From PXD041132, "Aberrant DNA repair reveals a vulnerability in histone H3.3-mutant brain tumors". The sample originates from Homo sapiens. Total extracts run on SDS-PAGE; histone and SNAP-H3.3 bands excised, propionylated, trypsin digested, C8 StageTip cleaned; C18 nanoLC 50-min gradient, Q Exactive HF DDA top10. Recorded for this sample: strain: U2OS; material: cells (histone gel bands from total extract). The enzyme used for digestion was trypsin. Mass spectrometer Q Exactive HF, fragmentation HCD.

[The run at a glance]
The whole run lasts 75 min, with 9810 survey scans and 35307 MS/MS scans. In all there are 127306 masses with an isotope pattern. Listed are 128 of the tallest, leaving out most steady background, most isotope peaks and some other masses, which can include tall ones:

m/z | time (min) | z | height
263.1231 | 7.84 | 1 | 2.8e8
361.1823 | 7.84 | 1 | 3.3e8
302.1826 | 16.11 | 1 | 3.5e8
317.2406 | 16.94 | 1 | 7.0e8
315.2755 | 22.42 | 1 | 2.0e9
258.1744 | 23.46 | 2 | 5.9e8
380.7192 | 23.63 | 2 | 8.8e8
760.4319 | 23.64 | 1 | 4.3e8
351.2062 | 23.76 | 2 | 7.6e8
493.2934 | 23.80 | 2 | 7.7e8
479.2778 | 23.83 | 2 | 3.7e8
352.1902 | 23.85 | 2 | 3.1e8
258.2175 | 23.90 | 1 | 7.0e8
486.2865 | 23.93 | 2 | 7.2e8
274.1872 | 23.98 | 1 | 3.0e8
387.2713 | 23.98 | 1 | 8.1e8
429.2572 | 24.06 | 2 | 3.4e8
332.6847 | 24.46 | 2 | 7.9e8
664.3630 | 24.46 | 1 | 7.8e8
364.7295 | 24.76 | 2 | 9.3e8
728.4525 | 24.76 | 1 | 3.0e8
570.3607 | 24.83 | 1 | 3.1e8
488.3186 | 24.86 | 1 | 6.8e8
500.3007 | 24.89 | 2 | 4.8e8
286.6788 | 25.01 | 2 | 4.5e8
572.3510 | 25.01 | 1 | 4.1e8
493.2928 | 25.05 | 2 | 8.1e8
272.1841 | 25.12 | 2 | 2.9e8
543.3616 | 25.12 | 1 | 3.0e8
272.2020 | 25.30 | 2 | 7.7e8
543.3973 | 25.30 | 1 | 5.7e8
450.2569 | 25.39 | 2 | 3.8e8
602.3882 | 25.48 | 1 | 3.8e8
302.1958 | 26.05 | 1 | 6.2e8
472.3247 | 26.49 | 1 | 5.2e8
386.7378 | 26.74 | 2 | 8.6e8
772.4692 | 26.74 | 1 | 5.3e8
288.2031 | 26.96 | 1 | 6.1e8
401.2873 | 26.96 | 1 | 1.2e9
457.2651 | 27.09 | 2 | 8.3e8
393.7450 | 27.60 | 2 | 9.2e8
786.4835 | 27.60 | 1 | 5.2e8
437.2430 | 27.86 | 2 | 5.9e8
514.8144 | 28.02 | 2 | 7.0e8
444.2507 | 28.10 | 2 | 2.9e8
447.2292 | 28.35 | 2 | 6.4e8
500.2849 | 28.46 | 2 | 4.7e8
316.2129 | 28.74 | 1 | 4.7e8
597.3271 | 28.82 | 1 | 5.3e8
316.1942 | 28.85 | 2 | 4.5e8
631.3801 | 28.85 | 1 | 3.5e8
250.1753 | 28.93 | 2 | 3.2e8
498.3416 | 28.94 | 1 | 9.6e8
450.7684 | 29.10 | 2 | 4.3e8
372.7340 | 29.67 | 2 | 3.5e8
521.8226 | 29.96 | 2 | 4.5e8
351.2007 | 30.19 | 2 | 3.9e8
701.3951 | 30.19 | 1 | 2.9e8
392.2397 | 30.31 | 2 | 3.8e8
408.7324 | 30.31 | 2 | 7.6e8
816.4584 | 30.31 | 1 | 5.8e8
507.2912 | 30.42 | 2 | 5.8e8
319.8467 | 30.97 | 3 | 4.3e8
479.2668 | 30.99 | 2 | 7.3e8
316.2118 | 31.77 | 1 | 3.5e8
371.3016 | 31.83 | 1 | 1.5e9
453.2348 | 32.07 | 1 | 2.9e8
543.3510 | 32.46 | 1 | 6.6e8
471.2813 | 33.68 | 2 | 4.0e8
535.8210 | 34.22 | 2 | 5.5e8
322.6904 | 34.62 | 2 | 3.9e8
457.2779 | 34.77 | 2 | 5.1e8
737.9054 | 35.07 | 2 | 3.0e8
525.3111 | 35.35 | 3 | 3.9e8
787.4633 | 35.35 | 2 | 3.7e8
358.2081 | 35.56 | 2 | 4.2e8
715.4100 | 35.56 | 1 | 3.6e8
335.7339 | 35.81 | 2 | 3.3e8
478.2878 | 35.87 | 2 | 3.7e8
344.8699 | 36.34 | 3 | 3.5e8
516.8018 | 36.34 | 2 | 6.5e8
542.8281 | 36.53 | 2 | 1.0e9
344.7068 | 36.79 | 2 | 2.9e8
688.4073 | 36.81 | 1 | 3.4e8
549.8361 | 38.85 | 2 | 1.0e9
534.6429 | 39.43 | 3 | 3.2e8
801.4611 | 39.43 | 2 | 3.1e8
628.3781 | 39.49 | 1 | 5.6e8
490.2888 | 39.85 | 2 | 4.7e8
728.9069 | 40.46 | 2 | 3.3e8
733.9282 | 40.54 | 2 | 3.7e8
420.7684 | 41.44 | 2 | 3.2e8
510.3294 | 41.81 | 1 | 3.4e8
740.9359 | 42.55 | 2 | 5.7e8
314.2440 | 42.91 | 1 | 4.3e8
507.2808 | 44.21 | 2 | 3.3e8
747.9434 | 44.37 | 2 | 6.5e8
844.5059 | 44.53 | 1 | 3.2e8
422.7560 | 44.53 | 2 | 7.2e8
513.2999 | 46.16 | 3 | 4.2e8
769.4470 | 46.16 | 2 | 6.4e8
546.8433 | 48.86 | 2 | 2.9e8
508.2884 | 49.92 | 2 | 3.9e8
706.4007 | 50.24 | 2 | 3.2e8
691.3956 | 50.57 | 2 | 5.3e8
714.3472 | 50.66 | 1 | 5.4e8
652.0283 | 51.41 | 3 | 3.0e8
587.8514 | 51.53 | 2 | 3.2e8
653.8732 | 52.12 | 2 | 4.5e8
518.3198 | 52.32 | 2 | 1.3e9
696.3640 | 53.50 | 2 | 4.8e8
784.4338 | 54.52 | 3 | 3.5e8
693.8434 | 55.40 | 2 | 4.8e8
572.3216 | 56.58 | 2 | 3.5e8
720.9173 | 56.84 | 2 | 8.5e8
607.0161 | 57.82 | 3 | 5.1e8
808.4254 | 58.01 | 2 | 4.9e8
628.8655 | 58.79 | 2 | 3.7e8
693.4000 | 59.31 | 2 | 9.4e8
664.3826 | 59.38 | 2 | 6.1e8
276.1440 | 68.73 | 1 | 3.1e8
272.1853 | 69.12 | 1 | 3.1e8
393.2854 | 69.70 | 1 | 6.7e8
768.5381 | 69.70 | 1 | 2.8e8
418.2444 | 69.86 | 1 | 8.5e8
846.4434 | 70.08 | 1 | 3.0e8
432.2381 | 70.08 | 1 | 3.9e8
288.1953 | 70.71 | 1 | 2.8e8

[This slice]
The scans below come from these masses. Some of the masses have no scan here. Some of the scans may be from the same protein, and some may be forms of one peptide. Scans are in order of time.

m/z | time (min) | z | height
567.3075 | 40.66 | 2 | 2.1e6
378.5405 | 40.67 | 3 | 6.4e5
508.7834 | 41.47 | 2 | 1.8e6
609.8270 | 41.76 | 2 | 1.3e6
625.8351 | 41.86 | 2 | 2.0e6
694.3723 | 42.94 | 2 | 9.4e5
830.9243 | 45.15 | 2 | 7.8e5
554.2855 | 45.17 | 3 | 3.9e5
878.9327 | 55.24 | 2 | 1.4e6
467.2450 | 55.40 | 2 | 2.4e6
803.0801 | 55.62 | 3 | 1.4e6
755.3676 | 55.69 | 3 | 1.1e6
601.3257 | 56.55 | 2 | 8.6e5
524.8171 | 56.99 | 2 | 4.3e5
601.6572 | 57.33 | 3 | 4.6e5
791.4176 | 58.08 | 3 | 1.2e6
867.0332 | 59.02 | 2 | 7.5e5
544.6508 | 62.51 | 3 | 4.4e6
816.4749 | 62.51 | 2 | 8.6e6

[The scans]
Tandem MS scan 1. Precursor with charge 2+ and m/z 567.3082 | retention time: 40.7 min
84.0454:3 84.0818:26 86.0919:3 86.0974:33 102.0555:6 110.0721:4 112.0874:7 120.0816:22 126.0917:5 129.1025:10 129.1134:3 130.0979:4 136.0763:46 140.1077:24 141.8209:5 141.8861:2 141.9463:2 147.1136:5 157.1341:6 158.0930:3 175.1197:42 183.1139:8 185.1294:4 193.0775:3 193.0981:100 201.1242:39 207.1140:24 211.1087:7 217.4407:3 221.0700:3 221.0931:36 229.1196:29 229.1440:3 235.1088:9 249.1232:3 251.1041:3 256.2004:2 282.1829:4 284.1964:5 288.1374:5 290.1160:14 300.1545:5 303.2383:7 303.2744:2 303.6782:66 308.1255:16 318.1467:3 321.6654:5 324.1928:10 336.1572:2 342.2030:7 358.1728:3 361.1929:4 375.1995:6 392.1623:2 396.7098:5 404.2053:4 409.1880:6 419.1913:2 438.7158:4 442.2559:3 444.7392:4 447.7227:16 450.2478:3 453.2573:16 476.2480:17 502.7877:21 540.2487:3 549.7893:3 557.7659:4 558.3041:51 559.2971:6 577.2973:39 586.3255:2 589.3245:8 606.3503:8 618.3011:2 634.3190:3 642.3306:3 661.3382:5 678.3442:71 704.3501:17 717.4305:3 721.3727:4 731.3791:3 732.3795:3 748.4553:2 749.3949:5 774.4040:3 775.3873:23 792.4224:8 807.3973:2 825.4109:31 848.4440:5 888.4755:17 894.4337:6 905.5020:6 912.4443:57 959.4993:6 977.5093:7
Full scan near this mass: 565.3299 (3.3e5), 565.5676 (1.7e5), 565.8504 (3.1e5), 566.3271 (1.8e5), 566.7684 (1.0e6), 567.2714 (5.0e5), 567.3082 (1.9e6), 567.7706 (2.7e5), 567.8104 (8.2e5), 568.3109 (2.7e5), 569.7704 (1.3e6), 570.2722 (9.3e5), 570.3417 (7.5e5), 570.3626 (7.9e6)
ID: EVLADFQRR 0.99
Peaks accounted for:
m/z 84.0454: Imm-E-18
m/z 86.0974: Imm-L/I
m/z 102.0555: a1
m/z 112.0874: Imm-R-17
m/z 120.0816: Imm-F
m/z 129.1134: Imm-R
m/z 158.0930: y1-17
m/z 175.1197: y1
m/z 201.1242: a2
m/z 211.1087: b2-18
m/z 229.1196: b2
m/z 284.1964: internal VLA
m/z 300.1545: internal LAD
m/z 303.6782: y4(2+)
m/z 324.1928: b3-18
m/z 342.2030: b3
m/z 361.1929: y5(2+)
m/z 396.7098: y6(2+)
m/z 442.2559: y3-17
m/z 444.7392: y7-17(2+)
m/z 453.2573: y7(2+)
m/z 502.7877: y8(2+)
m/z 558.3041: parent-18(2+)
m/z 589.3245: y4-17
m/z 606.3503: y4
m/z 704.3501: y5-17
m/z 721.3727: y5
m/z 774.4040: y6-18
m/z 775.3873: y6-17
m/z 792.4224: y6
m/z 888.4755: y7-17
m/z 905.5020: y7
m/z 959.4993: b8
Looks chimeric with: GYSFTTTAER/2 at m/z 566.77, with b2 221.0931, b3 308.1255, y3 375.1995, y4 476.2480, y5 577.2973, y6 678.3442, y7 825.4109, y8 912.4443

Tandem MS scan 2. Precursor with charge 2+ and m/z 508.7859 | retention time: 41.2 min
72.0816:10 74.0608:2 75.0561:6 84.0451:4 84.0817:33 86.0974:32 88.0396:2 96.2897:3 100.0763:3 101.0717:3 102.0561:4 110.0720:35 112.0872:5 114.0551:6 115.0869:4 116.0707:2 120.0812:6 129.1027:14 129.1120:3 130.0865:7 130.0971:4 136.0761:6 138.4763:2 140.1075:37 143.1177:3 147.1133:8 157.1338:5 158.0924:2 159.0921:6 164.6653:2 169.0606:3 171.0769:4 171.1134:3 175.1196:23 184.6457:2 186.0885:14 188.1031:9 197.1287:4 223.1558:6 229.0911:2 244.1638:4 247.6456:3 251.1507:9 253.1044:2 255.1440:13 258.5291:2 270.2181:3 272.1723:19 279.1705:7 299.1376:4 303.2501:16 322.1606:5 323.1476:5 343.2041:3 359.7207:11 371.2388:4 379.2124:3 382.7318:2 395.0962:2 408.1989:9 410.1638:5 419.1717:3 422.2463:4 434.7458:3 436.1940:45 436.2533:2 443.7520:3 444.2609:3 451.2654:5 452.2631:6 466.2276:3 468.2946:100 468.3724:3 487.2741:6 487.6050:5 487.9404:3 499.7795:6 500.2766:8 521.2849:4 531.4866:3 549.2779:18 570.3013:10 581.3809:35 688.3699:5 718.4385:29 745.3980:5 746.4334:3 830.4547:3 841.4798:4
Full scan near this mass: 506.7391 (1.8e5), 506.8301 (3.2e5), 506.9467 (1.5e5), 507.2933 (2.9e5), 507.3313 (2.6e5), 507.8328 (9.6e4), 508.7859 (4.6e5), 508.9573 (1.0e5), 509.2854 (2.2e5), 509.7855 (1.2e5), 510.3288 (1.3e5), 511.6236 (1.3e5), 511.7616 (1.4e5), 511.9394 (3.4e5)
ID: (ac)-AGQHLPVPR 0.99
Peaks accounted for:
m/z 72.0816: Imm-V
m/z 84.0451: Imm-Q-17
m/z 86.0974: Imm-L/I
m/z 101.0717: Imm-Q
m/z 110.0720: Imm-H
m/z 112.0872: Imm-R-17
m/z 114.0551: b1
m/z 158.0924: y1-17
m/z 171.0769: b2
m/z 175.1196: y1
m/z 186.0885: internal GQ
m/z 197.1287: internal PV
m/z 223.1558: internal HL-28
m/z 251.1507: internal HL
m/z 255.1440: y2-17
m/z 272.1723: y2
m/z 299.1376: b3
m/z 323.1476: internal GQH
m/z 359.7207: y6(2+)
m/z 371.2388: y3
m/z 379.2124: internal QHL
m/z 408.1989: a4
m/z 419.1717: b4-17
m/z 436.1940: b4
m/z 443.7520: y8-17(2+)
m/z 451.2654: y4-17
m/z 452.2631: y8(2+)
m/z 468.2946: y4
m/z 499.7795: parent-18(2+)
m/z 500.2766: parent-17(2+)
m/z 521.2849: a5
m/z 549.2779: b5
m/z 581.3809: y5
m/z 718.4385: y6
m/z 745.3980: b7

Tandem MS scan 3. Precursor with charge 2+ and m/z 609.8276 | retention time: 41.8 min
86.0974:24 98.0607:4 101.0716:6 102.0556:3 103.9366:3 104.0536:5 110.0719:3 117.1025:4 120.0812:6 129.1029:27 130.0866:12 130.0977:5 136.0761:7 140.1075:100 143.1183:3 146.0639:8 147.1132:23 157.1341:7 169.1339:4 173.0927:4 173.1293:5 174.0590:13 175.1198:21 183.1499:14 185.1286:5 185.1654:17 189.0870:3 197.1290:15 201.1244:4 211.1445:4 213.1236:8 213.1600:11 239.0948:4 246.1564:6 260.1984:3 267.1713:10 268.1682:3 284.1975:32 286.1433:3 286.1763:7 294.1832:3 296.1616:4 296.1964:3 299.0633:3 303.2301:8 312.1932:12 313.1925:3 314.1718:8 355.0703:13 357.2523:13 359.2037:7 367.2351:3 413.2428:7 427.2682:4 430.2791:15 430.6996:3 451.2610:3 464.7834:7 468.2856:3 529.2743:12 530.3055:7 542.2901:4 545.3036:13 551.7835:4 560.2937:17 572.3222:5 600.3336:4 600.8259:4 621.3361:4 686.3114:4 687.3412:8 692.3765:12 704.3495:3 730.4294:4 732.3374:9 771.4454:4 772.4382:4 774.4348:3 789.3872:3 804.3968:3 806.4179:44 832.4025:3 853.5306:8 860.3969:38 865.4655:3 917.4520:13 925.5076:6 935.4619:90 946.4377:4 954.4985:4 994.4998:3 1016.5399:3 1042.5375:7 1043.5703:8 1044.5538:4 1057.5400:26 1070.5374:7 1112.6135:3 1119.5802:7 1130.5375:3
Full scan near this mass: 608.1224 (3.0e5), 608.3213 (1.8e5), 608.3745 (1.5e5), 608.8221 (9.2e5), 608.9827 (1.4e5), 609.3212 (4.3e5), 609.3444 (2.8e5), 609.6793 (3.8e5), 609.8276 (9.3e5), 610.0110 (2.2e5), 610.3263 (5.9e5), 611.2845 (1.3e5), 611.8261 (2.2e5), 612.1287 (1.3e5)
ID: VK(prop)ENFDK(prop)AR 0.90
Peaks accounted for:
m/z 102.0556: Imm-E
m/z 120.0812: Imm-F
m/z 175.1198: y1
m/z 246.1564: y2
m/z 267.1713: b2-17
m/z 284.1975: b2
m/z 413.2428: b3
m/z 430.2791: y3
m/z 545.3036: y4
m/z 551.7835: y8-17(2+)
m/z 560.2937: y8(2+)
m/z 600.8259: parent-18(2+)
m/z 692.3765: y5
m/z 789.3872: b6
m/z 806.4179: y6
m/z 917.4520: y7-18
m/z 935.4619: y7
m/z 1016.5399: a8
m/z 1044.5538: b8
m/z 1119.5802: y8

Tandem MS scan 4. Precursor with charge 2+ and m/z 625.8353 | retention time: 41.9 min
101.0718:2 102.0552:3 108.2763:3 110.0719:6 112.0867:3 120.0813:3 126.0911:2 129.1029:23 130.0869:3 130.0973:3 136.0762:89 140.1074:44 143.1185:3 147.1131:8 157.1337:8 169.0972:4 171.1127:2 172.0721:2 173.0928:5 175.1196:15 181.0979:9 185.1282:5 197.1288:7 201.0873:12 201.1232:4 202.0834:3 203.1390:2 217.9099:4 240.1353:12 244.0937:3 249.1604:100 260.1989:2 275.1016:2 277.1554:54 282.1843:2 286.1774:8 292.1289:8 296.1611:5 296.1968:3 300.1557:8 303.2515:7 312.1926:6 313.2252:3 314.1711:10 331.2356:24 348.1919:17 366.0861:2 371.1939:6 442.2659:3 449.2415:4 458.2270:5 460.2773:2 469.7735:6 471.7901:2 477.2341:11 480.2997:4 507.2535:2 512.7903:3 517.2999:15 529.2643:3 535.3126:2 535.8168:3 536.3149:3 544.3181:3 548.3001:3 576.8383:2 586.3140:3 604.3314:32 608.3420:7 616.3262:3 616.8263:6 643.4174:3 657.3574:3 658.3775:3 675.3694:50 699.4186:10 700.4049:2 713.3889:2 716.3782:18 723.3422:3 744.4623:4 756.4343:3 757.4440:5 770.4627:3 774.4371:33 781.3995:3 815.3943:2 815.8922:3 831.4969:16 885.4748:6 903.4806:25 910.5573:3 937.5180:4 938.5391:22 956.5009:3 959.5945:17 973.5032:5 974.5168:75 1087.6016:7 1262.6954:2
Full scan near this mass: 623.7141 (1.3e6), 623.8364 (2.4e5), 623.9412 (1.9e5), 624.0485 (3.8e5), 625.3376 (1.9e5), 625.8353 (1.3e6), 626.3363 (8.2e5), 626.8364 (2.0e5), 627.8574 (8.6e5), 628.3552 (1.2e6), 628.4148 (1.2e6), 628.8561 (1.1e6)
ID: YLAEVASGEK(prop)K 0.90
Peaks accounted for:
m/z 102.0552: Imm-E
m/z 129.1029: y1-18
m/z 130.0869: y1-17
m/z 136.0762: Imm-Y
m/z 143.1185: internal VA-28
m/z 147.1131: y1
m/z 157.1337: internal LA-28
m/z 171.1127: internal VA
m/z 173.0928: internal AE-28
m/z 185.1282: internal LA
m/z 201.0873: internal AE
m/z 249.1604: a2
m/z 277.1554: b2
m/z 286.1774: internal EK(prop)-28
m/z 296.1611: internal EK(prop)-18
m/z 300.1557: internal AEV
m/z 313.2252: y2-18
m/z 314.1711: internal EK(prop)
m/z 331.2356: y2
m/z 348.1919: b3
m/z 371.1939: internal GEK(prop)
m/z 442.2659: y3-18
m/z 449.2415: a4
m/z 458.2270: internal SGEK(prop)
m/z 460.2773: y3
m/z 477.2341: b4
m/z 517.2999: y4
m/z 604.3314: y5
m/z 616.8263: parent-18(2+)
m/z 657.3574: y6-18
m/z 675.3694: y6
m/z 774.4371: y7
m/z 885.4748: y8-18
m/z 903.4806: y8
m/z 956.5009: y9-18
m/z 974.5168: y9
m/z 1087.6016: y10

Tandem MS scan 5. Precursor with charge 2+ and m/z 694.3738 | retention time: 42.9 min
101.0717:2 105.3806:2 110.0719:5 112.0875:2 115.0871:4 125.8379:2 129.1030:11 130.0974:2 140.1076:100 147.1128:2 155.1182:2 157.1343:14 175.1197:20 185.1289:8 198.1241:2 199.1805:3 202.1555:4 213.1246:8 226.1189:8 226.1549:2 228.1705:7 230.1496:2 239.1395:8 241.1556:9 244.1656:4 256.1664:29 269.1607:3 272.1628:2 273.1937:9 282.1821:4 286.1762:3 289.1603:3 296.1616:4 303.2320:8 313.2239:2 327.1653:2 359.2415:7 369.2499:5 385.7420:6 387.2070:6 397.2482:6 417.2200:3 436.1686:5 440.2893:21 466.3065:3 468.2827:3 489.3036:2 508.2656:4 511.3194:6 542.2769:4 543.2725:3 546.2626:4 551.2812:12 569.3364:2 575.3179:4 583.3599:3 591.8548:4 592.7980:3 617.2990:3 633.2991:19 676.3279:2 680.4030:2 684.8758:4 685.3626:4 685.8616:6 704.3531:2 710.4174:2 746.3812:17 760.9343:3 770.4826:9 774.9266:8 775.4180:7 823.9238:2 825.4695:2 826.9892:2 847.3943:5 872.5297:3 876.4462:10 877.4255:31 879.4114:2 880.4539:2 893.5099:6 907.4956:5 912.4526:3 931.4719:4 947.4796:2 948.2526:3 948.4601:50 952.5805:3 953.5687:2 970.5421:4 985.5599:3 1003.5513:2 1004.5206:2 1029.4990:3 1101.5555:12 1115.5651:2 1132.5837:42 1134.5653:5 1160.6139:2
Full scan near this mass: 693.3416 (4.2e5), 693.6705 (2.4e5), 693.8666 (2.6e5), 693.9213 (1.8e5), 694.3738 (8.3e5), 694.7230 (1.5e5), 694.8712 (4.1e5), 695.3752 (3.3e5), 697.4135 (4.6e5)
ID: AK(prop)K(prop)AMLSEQNR 0.90
Peaks accounted for:
m/z 101.0717: Imm-Q
m/z 112.0875: Imm-R-17
m/z 175.1197: y1
m/z 228.1705: a2
m/z 239.1395: b2-17
m/z 256.1664: b2
m/z 289.1603: y2
m/z 387.2070: internal K(prop)AM
m/z 417.2200: y3
m/z 440.2893: b3
m/z 511.3194: b4
m/z 546.2626: y4
m/z 633.2991: y5
m/z 685.3626: parent-18(2+)
m/z 685.8616: parent-17(2+)
m/z 746.3812: y6
m/z 825.4695: b7-17
m/z 877.4255: y7
m/z 948.4601: y8
m/z 1115.5651: y9-17
m/z 1132.5837: y9

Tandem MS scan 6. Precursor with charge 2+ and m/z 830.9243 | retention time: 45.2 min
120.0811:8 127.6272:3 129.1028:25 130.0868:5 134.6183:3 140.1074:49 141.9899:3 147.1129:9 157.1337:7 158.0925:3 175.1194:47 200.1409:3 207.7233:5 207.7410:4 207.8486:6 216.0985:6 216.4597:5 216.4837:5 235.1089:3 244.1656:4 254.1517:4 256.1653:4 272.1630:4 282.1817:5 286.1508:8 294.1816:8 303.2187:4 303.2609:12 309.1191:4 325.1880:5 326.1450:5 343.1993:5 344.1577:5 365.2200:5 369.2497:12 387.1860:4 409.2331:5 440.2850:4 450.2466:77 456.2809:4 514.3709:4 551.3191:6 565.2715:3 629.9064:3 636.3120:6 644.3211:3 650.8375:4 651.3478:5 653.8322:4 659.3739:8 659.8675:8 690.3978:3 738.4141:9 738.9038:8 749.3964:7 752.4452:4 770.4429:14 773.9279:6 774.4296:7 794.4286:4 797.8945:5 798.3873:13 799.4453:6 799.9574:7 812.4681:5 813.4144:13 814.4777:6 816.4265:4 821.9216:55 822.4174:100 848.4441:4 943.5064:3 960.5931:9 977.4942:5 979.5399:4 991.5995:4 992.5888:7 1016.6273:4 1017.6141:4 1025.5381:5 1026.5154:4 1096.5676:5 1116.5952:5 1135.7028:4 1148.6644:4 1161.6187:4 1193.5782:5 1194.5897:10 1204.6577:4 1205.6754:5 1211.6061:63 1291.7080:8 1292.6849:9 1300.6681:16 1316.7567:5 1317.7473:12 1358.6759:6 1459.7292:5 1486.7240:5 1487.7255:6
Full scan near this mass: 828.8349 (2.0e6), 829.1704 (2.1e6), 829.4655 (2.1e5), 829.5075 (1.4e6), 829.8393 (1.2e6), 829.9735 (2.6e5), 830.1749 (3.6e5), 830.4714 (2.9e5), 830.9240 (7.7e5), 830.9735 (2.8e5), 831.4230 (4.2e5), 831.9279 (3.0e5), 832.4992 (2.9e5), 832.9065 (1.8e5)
ID: QSQPSREVLADFQR 0.99
Peaks accounted for:
m/z 120.0811: Imm-F
m/z 158.0925: y1-17
m/z 175.1194: y1
m/z 216.0985: b2
m/z 286.1508: y2-17
m/z 326.1450: b3-18
m/z 344.1577: b3
m/z 450.2466: y3
m/z 565.2715: y4
m/z 636.3120: y5
m/z 650.8375: y11-17(2+)
m/z 749.3964: y6
m/z 821.9216: parent-18(2+)
m/z 822.4174: parent-17(2+)
m/z 1025.5381: b9
m/z 1096.5676: b10
m/z 1211.6061: b11
m/z 1300.6681: y11-17
m/z 1358.6759: b12
m/z 1486.7240: b13
m/z 1487.7255: b13+i

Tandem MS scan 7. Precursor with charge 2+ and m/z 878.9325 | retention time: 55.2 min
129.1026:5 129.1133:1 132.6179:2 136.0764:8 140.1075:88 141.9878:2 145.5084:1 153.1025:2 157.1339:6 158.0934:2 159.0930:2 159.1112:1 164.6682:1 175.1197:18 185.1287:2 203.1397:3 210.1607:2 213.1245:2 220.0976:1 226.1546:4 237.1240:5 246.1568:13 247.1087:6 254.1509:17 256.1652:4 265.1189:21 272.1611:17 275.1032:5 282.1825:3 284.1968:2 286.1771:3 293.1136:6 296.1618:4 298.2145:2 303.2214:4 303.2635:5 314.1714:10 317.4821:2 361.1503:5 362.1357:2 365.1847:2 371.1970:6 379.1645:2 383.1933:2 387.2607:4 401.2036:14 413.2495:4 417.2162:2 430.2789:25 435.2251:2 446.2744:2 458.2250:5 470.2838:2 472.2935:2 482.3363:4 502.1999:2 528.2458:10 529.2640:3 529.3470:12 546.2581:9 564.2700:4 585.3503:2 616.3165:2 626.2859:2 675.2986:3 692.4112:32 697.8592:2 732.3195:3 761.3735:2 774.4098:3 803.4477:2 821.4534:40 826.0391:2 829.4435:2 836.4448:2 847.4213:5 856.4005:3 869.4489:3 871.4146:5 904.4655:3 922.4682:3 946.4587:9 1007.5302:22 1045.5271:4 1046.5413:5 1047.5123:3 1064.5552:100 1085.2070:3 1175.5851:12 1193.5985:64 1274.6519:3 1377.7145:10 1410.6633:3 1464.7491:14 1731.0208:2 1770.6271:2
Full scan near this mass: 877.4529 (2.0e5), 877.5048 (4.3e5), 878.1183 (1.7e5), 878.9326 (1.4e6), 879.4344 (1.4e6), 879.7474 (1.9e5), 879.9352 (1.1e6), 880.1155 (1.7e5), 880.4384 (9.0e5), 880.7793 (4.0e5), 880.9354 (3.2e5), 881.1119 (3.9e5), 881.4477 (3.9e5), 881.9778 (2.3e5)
ID: EYSK(prop)EGWEYVK(prop)AR 0.90
Peaks accounted for:
m/z 129.1133: Imm-R
m/z 136.0764: Imm-Y
m/z 158.0934: y1-17
m/z 159.0930: Imm-W
m/z 175.1197: y1
m/z 246.1568: y2
m/z 254.1509: internal SK(prop)-18
m/z 256.1652: internal K(prop)A
m/z 265.1189: a2
m/z 272.1611: internal SK(prop)
m/z 275.1032: b2-18
m/z 284.1968: internal VK(prop)
m/z 286.1771: internal K(prop)E-28
m/z 293.1136: b2
m/z 296.1618: internal K(prop)E-18
m/z 314.1714: internal K(prop)E
m/z 362.1357: b3-18
m/z 383.1933: internal SK(prop)E-18
m/z 401.2036: internal SK(prop)E
m/z 413.2495: y3-17
m/z 417.2162: internal YSK(prop)-18
m/z 430.2789: y3
m/z 435.2251: internal YSK(prop)
m/z 458.2250: internal SK(prop)EG
m/z 529.3470: y4
m/z 546.2581: b4-18
m/z 564.2700: b4
m/z 675.2986: b5-18
m/z 692.4112: y5
m/z 732.3195: b6-18
m/z 803.4477: y6-18
m/z 821.4534: y6
m/z 1007.5302: y7
m/z 1046.5413: y8-18
m/z 1064.5552: y8
m/z 1175.5851: y9-18
m/z 1193.5985: y9
m/z 1377.7145: y10
m/z 1464.7491: y11

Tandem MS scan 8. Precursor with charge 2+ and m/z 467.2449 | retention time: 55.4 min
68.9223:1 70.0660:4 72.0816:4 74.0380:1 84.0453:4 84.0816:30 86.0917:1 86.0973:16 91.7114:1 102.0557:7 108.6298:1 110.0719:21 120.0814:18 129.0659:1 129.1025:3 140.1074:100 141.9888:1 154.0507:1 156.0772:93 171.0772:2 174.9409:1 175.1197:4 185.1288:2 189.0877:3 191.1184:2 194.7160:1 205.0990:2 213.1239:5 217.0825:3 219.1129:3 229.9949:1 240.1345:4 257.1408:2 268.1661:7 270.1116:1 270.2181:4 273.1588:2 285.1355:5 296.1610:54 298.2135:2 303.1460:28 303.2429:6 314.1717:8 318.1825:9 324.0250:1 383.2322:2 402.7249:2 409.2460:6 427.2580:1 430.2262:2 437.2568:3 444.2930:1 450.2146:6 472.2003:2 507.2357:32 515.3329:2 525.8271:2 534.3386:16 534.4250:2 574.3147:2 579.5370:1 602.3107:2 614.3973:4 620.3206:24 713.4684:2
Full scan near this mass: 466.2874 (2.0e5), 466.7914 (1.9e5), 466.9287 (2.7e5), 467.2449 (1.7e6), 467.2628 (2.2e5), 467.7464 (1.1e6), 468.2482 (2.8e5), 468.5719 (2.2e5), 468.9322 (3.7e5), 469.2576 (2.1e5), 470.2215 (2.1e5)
ID: EK(prop)LGFFH 0.90
Peaks accounted for:
m/z 84.0453: Imm-E-18
m/z 86.0973: Imm-L/I
m/z 102.0557: a1
m/z 110.0719: Imm-H
m/z 120.0814: Imm-F
m/z 156.0772: y1
m/z 205.0990: internal GF
m/z 270.2181: internal K(prop)L-28
m/z 285.1355: y2-18
m/z 296.1610: b2-18
m/z 298.2135: internal K(prop)L
m/z 303.1460: y2
m/z 314.1717: b2
m/z 318.1825: internal LGF
m/z 402.7249: y6(2+)
m/z 409.2460: b3-18
m/z 427.2580: b3
m/z 450.2146: y3
m/z 507.2357: y4
m/z 620.3206: y5

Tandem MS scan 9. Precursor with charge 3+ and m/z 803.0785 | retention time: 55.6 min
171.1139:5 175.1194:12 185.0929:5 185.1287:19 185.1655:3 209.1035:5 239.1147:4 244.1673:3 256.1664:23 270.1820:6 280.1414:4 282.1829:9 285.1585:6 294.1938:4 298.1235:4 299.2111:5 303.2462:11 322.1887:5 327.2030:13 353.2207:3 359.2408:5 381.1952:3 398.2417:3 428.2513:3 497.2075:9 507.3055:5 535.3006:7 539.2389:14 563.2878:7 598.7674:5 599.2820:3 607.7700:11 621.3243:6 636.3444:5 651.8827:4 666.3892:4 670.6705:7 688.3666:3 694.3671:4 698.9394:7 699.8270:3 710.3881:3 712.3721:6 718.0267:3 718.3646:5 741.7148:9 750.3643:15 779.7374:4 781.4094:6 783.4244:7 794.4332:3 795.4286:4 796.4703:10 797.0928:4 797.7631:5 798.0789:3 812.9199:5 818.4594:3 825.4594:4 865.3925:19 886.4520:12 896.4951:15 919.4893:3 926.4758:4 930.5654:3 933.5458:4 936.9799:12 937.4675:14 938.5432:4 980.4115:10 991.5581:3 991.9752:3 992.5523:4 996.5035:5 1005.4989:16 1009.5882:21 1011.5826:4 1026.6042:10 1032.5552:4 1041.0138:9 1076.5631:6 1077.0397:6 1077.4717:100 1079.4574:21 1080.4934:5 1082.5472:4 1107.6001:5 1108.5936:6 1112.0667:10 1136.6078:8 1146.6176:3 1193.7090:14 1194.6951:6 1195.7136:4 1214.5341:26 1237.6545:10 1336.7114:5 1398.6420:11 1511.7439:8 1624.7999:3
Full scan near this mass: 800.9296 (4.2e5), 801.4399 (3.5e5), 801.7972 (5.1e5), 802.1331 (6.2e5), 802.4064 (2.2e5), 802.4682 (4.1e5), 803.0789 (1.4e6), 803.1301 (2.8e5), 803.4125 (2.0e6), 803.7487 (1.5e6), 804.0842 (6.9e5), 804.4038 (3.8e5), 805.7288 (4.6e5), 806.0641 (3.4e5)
ID: AIAAAHTFLLK(prop)HPDDEMMK(prop)R 0.90
Peaks accounted for:
m/z 175.1194: y1
m/z 185.1287: b2
m/z 209.1035: internal AH
m/z 239.1147: internal HT
m/z 256.1664: b3
m/z 280.1414: internal AAH
m/z 294.1938: internal K(prop)H-28
m/z 299.2111: a4
m/z 322.1887: internal K(prop)H
m/z 327.2030: b4
m/z 359.2408: y2
m/z 398.2417: b5
m/z 507.3055: a6
m/z 535.3006: b6
m/z 539.2389: y8(2+)
m/z 598.7674: y9-18(2+)
m/z 607.7700: y9(2+)
m/z 621.3243: y4
m/z 636.3444: b7
m/z 699.8270: y10(2+)
m/z 718.0267: y17(3+)
m/z 718.3646: y17(3+)+i
m/z 750.3643: y5
m/z 783.4244: b8
m/z 812.9199: y12(2+)
m/z 865.3925: y6
m/z 886.4520: y13(2+)
m/z 896.4951: b9
m/z 936.9799: y14(2+)
m/z 980.4115: y7
m/z 991.5581: b10-18
m/z 996.5035: y15-18(2+)
m/z 1005.4989: y15(2+)
m/z 1009.5882: b10
m/z 1041.0138: y16(2+)
m/z 1077.4717: y8
m/z 1112.0667: y18(2+)
m/z 1193.7090: b11
m/z 1214.5341: y9
m/z 1398.6420: y10
m/z 1511.7439: y11
m/z 1624.7999: y12

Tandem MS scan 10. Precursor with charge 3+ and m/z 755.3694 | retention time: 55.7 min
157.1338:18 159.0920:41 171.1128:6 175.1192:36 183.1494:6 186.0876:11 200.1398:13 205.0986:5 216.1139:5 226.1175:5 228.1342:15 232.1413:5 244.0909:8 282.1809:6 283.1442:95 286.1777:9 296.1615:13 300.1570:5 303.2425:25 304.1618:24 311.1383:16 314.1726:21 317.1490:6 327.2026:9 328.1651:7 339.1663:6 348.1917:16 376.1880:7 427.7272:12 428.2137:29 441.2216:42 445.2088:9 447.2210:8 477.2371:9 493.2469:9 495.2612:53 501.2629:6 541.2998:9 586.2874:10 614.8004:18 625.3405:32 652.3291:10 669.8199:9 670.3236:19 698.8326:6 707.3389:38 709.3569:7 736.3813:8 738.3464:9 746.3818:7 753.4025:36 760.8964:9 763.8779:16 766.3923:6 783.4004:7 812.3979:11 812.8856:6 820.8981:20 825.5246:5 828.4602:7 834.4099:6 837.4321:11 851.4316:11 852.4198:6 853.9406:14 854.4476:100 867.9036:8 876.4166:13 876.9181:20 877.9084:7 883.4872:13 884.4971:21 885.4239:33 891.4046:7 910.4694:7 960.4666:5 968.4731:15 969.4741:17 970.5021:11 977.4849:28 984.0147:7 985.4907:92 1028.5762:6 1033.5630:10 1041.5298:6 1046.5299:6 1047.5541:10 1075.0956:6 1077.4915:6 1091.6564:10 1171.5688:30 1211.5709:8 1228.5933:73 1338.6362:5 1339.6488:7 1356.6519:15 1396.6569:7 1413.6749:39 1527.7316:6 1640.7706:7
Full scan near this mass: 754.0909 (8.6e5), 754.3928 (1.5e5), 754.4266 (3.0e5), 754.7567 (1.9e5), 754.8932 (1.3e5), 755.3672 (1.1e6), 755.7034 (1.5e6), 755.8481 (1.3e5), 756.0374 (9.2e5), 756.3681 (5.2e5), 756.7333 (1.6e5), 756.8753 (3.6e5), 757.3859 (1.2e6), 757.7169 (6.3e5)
ID: FYK(prop)ENLGQGWMTQK(prop)HER 0.90
Peaks accounted for:
m/z 159.0920: Imm-W
m/z 171.1128: internal LG
m/z 175.1192: y1
m/z 186.0876: internal GQ
m/z 200.1398: internal NL-28
m/z 228.1342: internal NL
m/z 244.0909: internal EN
m/z 283.1442: a2
m/z 286.1777: internal K(prop)E-28
m/z 296.1615: internal K(prop)E-18
m/z 304.1618: y2
m/z 311.1383: b2
m/z 314.1726: internal K(prop)E
m/z 348.1917: internal YK(prop)
m/z 427.7272: y6(2+)
m/z 428.2137: internal K(prop)EN
m/z 441.2216: y3
m/z 477.2371: internal YK(prop)E
m/z 493.2469: y7(2+)
m/z 495.2612: b3
m/z 541.2998: internal K(prop)ENL
m/z 586.2874: y8(2+)
m/z 614.8004: y9(2+)
m/z 625.3405: y4
m/z 669.8199: y10-18(2+)
m/z 698.8326: y11-17(2+)
m/z 707.3389: y11(2+)
m/z 736.3813: y5-17
m/z 738.3464: b5
m/z 753.4025: y5
m/z 763.8779: y12(2+)
m/z 812.3979: y13-17(2+)
m/z 820.8981: y13(2+)
m/z 834.4099: b6-17
m/z 851.4316: b6
m/z 854.4476: y6
m/z 876.4166: y14-18(2+)
m/z 876.9181: y14-17(2+)
m/z 885.4239: y14(2+)
m/z 977.4849: y15(2+)
m/z 985.4907: y7
m/z 1171.5688: y8
m/z 1211.5709: y9-17
m/z 1228.5933: y9
m/z 1338.6362: y10-18
m/z 1339.6488: y10-18+i
m/z 1356.6519: y10
m/z 1396.6569: y11-17
m/z 1413.6749: y11

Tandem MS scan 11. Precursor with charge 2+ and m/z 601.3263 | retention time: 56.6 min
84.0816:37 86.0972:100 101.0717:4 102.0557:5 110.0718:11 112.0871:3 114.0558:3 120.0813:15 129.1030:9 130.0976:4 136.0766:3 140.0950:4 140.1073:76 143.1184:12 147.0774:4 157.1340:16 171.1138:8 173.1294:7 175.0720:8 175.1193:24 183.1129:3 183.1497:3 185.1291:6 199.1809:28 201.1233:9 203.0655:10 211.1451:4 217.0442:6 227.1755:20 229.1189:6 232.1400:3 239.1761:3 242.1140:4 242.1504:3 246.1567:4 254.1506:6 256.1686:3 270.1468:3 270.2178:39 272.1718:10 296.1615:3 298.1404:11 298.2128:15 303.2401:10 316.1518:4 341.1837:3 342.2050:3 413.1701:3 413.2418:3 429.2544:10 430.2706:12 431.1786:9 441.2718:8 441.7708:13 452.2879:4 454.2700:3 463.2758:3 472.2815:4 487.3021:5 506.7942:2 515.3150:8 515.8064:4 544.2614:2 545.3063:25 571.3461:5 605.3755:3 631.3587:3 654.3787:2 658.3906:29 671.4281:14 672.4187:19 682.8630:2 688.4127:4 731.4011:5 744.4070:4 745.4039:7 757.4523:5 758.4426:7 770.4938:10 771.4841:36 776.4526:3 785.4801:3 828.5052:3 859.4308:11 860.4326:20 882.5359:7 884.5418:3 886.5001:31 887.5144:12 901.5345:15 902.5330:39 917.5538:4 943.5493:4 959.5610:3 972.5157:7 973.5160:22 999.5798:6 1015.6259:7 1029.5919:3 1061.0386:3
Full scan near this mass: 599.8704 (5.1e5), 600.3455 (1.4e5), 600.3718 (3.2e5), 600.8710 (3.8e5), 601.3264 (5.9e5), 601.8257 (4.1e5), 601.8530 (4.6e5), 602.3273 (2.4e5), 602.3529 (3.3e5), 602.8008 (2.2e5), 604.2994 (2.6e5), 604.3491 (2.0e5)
ID: DSLDLLDK(prop)AR 0.90
Peaks accounted for:
m/z 86.0972: Imm-L/I
m/z 112.0871: Imm-R-17
m/z 175.0720: a2
m/z 175.1193: y1
m/z 203.0655: b2
m/z 246.1567: y2
m/z 298.1404: b3-18
m/z 316.1518: b3
m/z 342.2050: internal LDL
m/z 413.1701: b4-18
m/z 413.2418: internal LDK(prop)
m/z 431.1786: b4
m/z 544.2614: b5
m/z 545.3063: y4
m/z 658.3906: y5
m/z 771.4841: y6
m/z 886.5001: y7
m/z 999.5798: y8

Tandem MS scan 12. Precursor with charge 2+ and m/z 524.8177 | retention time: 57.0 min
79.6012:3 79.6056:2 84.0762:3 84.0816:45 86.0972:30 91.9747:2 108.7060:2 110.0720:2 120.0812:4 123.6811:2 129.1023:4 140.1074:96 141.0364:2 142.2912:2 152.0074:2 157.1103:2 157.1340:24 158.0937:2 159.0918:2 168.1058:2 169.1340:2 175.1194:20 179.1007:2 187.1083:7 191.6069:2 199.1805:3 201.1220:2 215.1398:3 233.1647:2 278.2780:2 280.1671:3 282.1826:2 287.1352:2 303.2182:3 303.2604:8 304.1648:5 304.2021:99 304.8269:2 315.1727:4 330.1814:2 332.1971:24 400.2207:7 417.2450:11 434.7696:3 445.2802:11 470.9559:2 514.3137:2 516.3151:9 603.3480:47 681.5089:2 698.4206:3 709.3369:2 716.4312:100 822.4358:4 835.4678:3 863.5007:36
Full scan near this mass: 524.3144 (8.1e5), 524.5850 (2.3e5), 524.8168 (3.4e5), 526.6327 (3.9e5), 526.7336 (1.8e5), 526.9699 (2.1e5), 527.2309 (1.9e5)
ID: K(prop)FLSVLER at M+1 0.70
Peaks accounted for:
m/z 86.0972: Imm-L/I
m/z 120.0812: Imm-F
m/z 157.1103: y1-18
m/z 157.1340: a1
m/z 158.0937: y1-17
m/z 175.1194: y1
m/z 187.1083: internal SV
m/z 201.1220: internal LS
m/z 287.1352: y2-17
m/z 304.1648: y2
m/z 304.2021: a2
m/z 315.1727: b2-17
m/z 332.1971: b2
m/z 400.2207: y3-17
m/z 417.2450: y3
m/z 445.2802: b3
m/z 516.3151: y4
m/z 603.3480: y5
m/z 698.4206: y6-18
m/z 716.4312: y6
m/z 863.5007: y7

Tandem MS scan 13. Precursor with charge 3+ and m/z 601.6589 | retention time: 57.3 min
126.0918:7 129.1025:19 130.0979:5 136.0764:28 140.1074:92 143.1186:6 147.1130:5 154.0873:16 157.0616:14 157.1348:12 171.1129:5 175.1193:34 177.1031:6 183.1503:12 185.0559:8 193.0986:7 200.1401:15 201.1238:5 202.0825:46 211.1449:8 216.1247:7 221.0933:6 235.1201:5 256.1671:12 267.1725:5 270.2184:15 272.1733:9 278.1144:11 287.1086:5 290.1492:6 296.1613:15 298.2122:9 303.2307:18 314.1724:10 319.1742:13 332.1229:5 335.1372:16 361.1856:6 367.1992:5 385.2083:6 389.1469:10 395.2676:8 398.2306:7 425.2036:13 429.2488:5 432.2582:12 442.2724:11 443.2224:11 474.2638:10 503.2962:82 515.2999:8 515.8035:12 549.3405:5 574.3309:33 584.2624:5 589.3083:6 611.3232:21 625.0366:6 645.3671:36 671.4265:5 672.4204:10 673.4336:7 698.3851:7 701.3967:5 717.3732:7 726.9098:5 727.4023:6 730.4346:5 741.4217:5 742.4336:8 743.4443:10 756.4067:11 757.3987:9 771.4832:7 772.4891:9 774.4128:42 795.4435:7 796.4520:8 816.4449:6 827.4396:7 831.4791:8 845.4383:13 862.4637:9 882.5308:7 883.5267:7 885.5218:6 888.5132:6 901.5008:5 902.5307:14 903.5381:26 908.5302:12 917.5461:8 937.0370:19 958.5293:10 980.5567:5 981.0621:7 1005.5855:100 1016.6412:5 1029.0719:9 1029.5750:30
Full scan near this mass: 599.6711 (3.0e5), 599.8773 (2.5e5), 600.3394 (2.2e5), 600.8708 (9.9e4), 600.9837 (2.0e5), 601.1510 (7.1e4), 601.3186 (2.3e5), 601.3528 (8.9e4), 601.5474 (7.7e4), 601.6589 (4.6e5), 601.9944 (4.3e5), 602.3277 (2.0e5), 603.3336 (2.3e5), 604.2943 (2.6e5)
ID: SNFGYNIPLK(prop)HLADR at M+2 0.90
Peaks accounted for:
m/z 136.0764: Imm-Y
m/z 175.1193: y1
m/z 185.0559: b2-17
m/z 202.0825: b2
m/z 290.1492: y2
m/z 332.1229: b3-17
m/z 335.1372: internal GYN
m/z 361.1856: y3
m/z 389.1469: b4-17
m/z 395.2676: internal PLK(prop)
m/z 398.2306: y6(2+)
m/z 474.2638: y4
m/z 503.2962: y8(2+)
m/z 611.3232: y5
m/z 698.3851: y11(2+)
m/z 726.9098: y12(2+)
m/z 756.4067: b13(2+)
m/z 795.4435: y6
m/z 796.4520: y6+i
m/z 908.5302: y7
m/z 1005.5855: y8

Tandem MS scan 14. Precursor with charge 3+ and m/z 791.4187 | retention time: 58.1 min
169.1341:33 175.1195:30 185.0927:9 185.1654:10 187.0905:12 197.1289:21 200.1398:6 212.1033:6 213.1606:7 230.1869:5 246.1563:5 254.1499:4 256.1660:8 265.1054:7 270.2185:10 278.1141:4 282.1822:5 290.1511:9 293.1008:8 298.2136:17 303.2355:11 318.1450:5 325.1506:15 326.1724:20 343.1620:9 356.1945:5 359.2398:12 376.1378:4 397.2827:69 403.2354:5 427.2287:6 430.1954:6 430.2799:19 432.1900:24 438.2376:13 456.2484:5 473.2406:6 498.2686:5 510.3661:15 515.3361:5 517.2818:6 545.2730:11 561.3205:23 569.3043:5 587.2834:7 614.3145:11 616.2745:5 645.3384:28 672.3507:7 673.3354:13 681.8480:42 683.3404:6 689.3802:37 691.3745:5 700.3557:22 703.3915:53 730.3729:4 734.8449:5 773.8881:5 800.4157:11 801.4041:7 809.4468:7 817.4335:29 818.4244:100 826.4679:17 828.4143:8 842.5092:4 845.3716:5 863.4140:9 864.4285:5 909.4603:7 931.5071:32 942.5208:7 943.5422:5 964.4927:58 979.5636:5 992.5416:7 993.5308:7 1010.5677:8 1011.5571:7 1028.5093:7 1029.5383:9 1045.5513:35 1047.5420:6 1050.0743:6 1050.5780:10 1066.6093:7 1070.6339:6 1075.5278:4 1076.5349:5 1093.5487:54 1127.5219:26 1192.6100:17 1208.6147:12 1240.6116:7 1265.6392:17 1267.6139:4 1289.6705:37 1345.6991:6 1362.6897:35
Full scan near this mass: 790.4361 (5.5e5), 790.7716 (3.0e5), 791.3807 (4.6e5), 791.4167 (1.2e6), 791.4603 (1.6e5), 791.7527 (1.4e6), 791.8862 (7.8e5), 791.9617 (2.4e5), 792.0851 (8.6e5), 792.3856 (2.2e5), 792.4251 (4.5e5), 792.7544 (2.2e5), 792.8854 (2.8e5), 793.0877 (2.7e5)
ID: VLK(prop)ISNDPSPGYNIEQMAK(prop)R 0.90
Peaks accounted for:
m/z 175.1195: y1
m/z 185.0927: internal PS
m/z 185.1654: a2
m/z 213.1606: b2
m/z 256.1660: internal AK(prop)
m/z 270.2185: internal LK(prop)-28
m/z 278.1141: internal YN
m/z 298.2136: internal LK(prop)
m/z 318.1450: internal PGY
m/z 359.2398: y2
m/z 397.2827: b3
m/z 430.1954: internal ISND
m/z 430.2799: y3
m/z 432.1900: internal PGYN
m/z 510.3661: b4
m/z 545.2730: internal PGYNI
m/z 561.3205: y4
m/z 616.2745: internal PSPGYN
m/z 672.3507: y5-17
m/z 673.3354: y11-17(2+)
m/z 681.8480: y11(2+)
m/z 689.3802: y5
m/z 773.8881: y13(2+)
m/z 800.4157: y6-18
m/z 809.4468: b7-17
m/z 818.4244: y6
m/z 826.4679: b7
m/z 931.5071: y7
m/z 992.5416: b9-18
m/z 993.5308: b9-17
m/z 1045.5513: y8
m/z 1208.6147: y9
m/z 1265.6392: y10
m/z 1362.6897: y11

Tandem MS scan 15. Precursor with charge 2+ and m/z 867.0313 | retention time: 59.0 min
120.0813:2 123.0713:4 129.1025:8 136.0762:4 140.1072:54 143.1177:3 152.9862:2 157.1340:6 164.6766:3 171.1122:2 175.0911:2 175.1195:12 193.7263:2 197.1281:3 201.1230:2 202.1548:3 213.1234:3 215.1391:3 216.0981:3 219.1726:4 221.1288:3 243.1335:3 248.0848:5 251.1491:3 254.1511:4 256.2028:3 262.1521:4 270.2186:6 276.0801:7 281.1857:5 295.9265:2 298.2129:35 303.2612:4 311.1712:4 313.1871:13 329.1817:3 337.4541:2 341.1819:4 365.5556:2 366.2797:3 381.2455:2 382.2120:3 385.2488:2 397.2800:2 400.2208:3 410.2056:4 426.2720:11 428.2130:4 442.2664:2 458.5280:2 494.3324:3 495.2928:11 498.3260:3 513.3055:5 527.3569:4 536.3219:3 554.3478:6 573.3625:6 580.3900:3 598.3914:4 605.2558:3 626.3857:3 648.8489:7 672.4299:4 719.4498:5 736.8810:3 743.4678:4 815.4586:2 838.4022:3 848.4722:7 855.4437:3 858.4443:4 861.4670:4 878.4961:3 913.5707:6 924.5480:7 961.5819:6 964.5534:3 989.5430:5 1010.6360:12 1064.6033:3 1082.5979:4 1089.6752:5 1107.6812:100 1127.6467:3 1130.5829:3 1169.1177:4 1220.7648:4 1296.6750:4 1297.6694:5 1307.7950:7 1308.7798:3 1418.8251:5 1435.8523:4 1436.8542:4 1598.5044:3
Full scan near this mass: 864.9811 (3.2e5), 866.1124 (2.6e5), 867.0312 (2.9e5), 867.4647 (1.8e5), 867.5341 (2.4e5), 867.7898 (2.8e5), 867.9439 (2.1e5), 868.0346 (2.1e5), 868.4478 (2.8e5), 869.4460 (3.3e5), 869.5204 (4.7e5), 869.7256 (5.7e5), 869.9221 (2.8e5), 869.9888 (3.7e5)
ID: LK(prop)QSLPPGLAVK(prop)ELK 0.75 / LK(prop)QSLPPGLAVKELK(prop) 0.15
Fragments explained for the leading candidate:
m/z 129.1025: y1-18
m/z 143.1177: internal GL-28
m/z 171.1122: internal GL
m/z 201.1230: internal SL
m/z 215.1391: internal EL-28
m/z 216.0981: internal QS
m/z 243.1335: internal EL
m/z 270.2186: a2
m/z 281.1857: b2-17
m/z 298.2129: b2
m/z 311.1712: internal QSL-18
m/z 313.1871: internal K(prop)Q
m/z 329.1817: internal QSL
m/z 382.2120: internal K(prop)QS-18
m/z 400.2208: internal K(prop)QS
m/z 426.2720: b3
m/z 495.2928: b4-18
m/z 513.3055: b4
m/z 554.3478: y10(2+)
m/z 573.3625: y4
m/z 598.3914: a5
m/z 626.3857: b5
m/z 672.4299: y5
m/z 743.4678: y6
m/z 913.5707: y8
m/z 1010.6360: y9
m/z 1089.6752: y10-18
m/z 1107.6812: y10
m/z 1220.7648: y11
m/z 1307.7950: y12
m/z 1418.8251: y13-17
m/z 1435.8523: y13
m/z 1436.8542: y13+i

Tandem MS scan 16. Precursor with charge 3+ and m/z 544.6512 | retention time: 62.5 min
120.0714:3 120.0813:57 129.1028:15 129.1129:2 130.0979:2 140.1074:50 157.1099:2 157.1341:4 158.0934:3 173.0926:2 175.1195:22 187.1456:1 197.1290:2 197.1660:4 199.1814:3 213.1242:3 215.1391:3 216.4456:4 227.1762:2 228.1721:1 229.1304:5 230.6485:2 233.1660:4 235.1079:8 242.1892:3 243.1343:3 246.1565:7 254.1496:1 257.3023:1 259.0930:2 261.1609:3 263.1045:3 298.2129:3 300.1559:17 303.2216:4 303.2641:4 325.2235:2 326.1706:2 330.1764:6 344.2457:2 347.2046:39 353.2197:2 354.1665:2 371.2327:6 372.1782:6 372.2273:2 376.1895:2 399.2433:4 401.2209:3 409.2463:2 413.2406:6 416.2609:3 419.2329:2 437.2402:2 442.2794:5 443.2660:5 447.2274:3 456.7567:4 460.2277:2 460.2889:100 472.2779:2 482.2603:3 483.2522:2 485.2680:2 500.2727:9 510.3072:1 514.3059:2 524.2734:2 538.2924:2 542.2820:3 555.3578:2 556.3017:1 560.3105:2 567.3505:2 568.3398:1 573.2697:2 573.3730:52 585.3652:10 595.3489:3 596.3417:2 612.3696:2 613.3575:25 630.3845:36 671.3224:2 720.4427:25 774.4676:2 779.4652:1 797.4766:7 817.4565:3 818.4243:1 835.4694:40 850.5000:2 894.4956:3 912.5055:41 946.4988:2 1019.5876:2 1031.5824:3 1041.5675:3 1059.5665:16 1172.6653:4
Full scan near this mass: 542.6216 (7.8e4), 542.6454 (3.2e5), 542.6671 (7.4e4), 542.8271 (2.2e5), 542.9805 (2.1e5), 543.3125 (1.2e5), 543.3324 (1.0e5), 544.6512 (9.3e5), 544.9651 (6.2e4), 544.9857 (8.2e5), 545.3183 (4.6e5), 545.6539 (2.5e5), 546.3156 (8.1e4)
ID: KIEEIK(prop)DFLLTAR 0.90
Peaks accounted for:
m/z 120.0813: Imm-F
m/z 129.1129: Imm-R
m/z 157.1099: y1-18
m/z 158.0934: y1-17
m/z 173.0926: internal TA
m/z 175.1195: y1
m/z 187.1456: internal LT-28
m/z 197.1290: internal LT-18
m/z 199.1814: internal LL-28
m/z 215.1391: internal LT
m/z 227.1762: internal LL
m/z 229.1304: y2-17
m/z 230.6485: y4(2+)
m/z 233.1660: internal FL-28
m/z 235.1079: internal DF-28
m/z 242.1892: b2
m/z 243.1343: internal IE
m/z 246.1565: y2
m/z 259.0930: internal EE
m/z 261.1609: internal FL
m/z 263.1045: internal DF
m/z 298.2129: internal IK(prop)
m/z 300.1559: internal K(prop)D
m/z 330.1764: y3-17
m/z 347.2046: y3
m/z 353.2197: b3-18
m/z 354.1665: internal IEE-18
m/z 371.2327: b3
m/z 372.1782: internal IEE
m/z 376.1895: internal DFL
m/z 399.2433: b6(2+)
m/z 413.2406: internal IK(prop)D
m/z 442.2794: y4-18
m/z 443.2660: y4-17
m/z 447.2274: internal K(prop)DF
m/z 456.7567: b7(2+)
m/z 460.2889: y4
m/z 472.2779: a4
m/z 482.2603: b4-18
m/z 500.2727: b4
m/z 542.2820: internal EIK(prop)D
m/z 555.3578: y5-18
m/z 556.3017: internal EEIK(prop)
m/z 560.3105: internal IK(prop)DF
m/z 573.3730: y5
m/z 585.3652: a5
m/z 595.3489: b5-18
m/z 613.3575: b5
m/z 720.4427: y6
m/z 779.4652: b6-18
m/z 797.4766: b6
m/z 817.4565: y7-18
m/z 835.4694: y7
m/z 894.4956: b7-18
m/z 912.5055: b7
m/z 1019.5876: y8
m/z 1031.5824: a8
m/z 1041.5675: b8-18
m/z 1059.5665: b8
m/z 1172.6653: b9

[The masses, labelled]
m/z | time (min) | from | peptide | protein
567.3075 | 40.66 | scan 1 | EVLADFQRR | CRTAP
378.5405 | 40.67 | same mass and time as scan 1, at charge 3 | EVLADFQRR | CRTAP
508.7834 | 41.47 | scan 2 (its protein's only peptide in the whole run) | (ac)-AGQHLPVPR | TYW5 (rests on one peptide)
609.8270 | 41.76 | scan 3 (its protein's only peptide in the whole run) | VK(prop)ENFDK(prop)AR | RBP4 (rests on one peptide)
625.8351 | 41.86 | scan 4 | YLAEVASGEK(prop)K | YWHAH
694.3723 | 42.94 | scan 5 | AK(prop)K(prop)AMLSEQNR | CCNE1
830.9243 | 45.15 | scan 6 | QSQPSREVLADFQR | CRTAP
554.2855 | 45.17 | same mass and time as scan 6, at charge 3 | QSQPSREVLADFQR | CRTAP
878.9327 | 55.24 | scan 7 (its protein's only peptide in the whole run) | EYSK(prop)EGWEYVK(prop)AR | MICOS13 (rests on one peptide)
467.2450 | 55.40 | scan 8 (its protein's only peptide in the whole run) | EK(prop)LGFFH | GMFB (rests on one peptide)
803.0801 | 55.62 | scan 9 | AIAAAHTFLLK(prop)HPDDEMMK(prop)R | CRTAP
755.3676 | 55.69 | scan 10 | FYK(prop)ENLGQGWMTQK(prop)HER | EPHX1
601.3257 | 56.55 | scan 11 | DSLDLLDK(prop)AR | CCNE1
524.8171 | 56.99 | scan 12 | K(prop)FLSVLER at M+1 (uncertain) | EPHX1, if the peptide is right
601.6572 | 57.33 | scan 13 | SNFGYNIPLK(prop)HLADR at M+2 | PSMA3
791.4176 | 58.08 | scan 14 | VLK(prop)ISNDPSPGYNIEQMAK(prop)R | OSGEP
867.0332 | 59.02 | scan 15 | LK(prop)QSLPPGLAVK(prop)ELK (site uncertain) | RPL38
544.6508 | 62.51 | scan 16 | KIEEIK(prop)DFLLTAR | RPL38
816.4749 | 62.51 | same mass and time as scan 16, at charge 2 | KIEEIK(prop)DFLLTAR | RPL38

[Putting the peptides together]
- Scans 1, 6 and 9: 3 peptides of Cartilage-associated protein (CRTAP, O75718). These scans cover residues 131-145 and 164-183 of its 401 residues.
- Scans 5 and 11: 2 peptides of G1/S-specific cyclin-E1 (CCNE1, P24864). These scans cover residues 365-385 of its 410 residues.
- Scans 15 and 16: 2 peptides of Large ribosomal subunit protein eL38 (RPL38, P63173). These scans cover residues 4-16 and 56-70 of its 70 residues.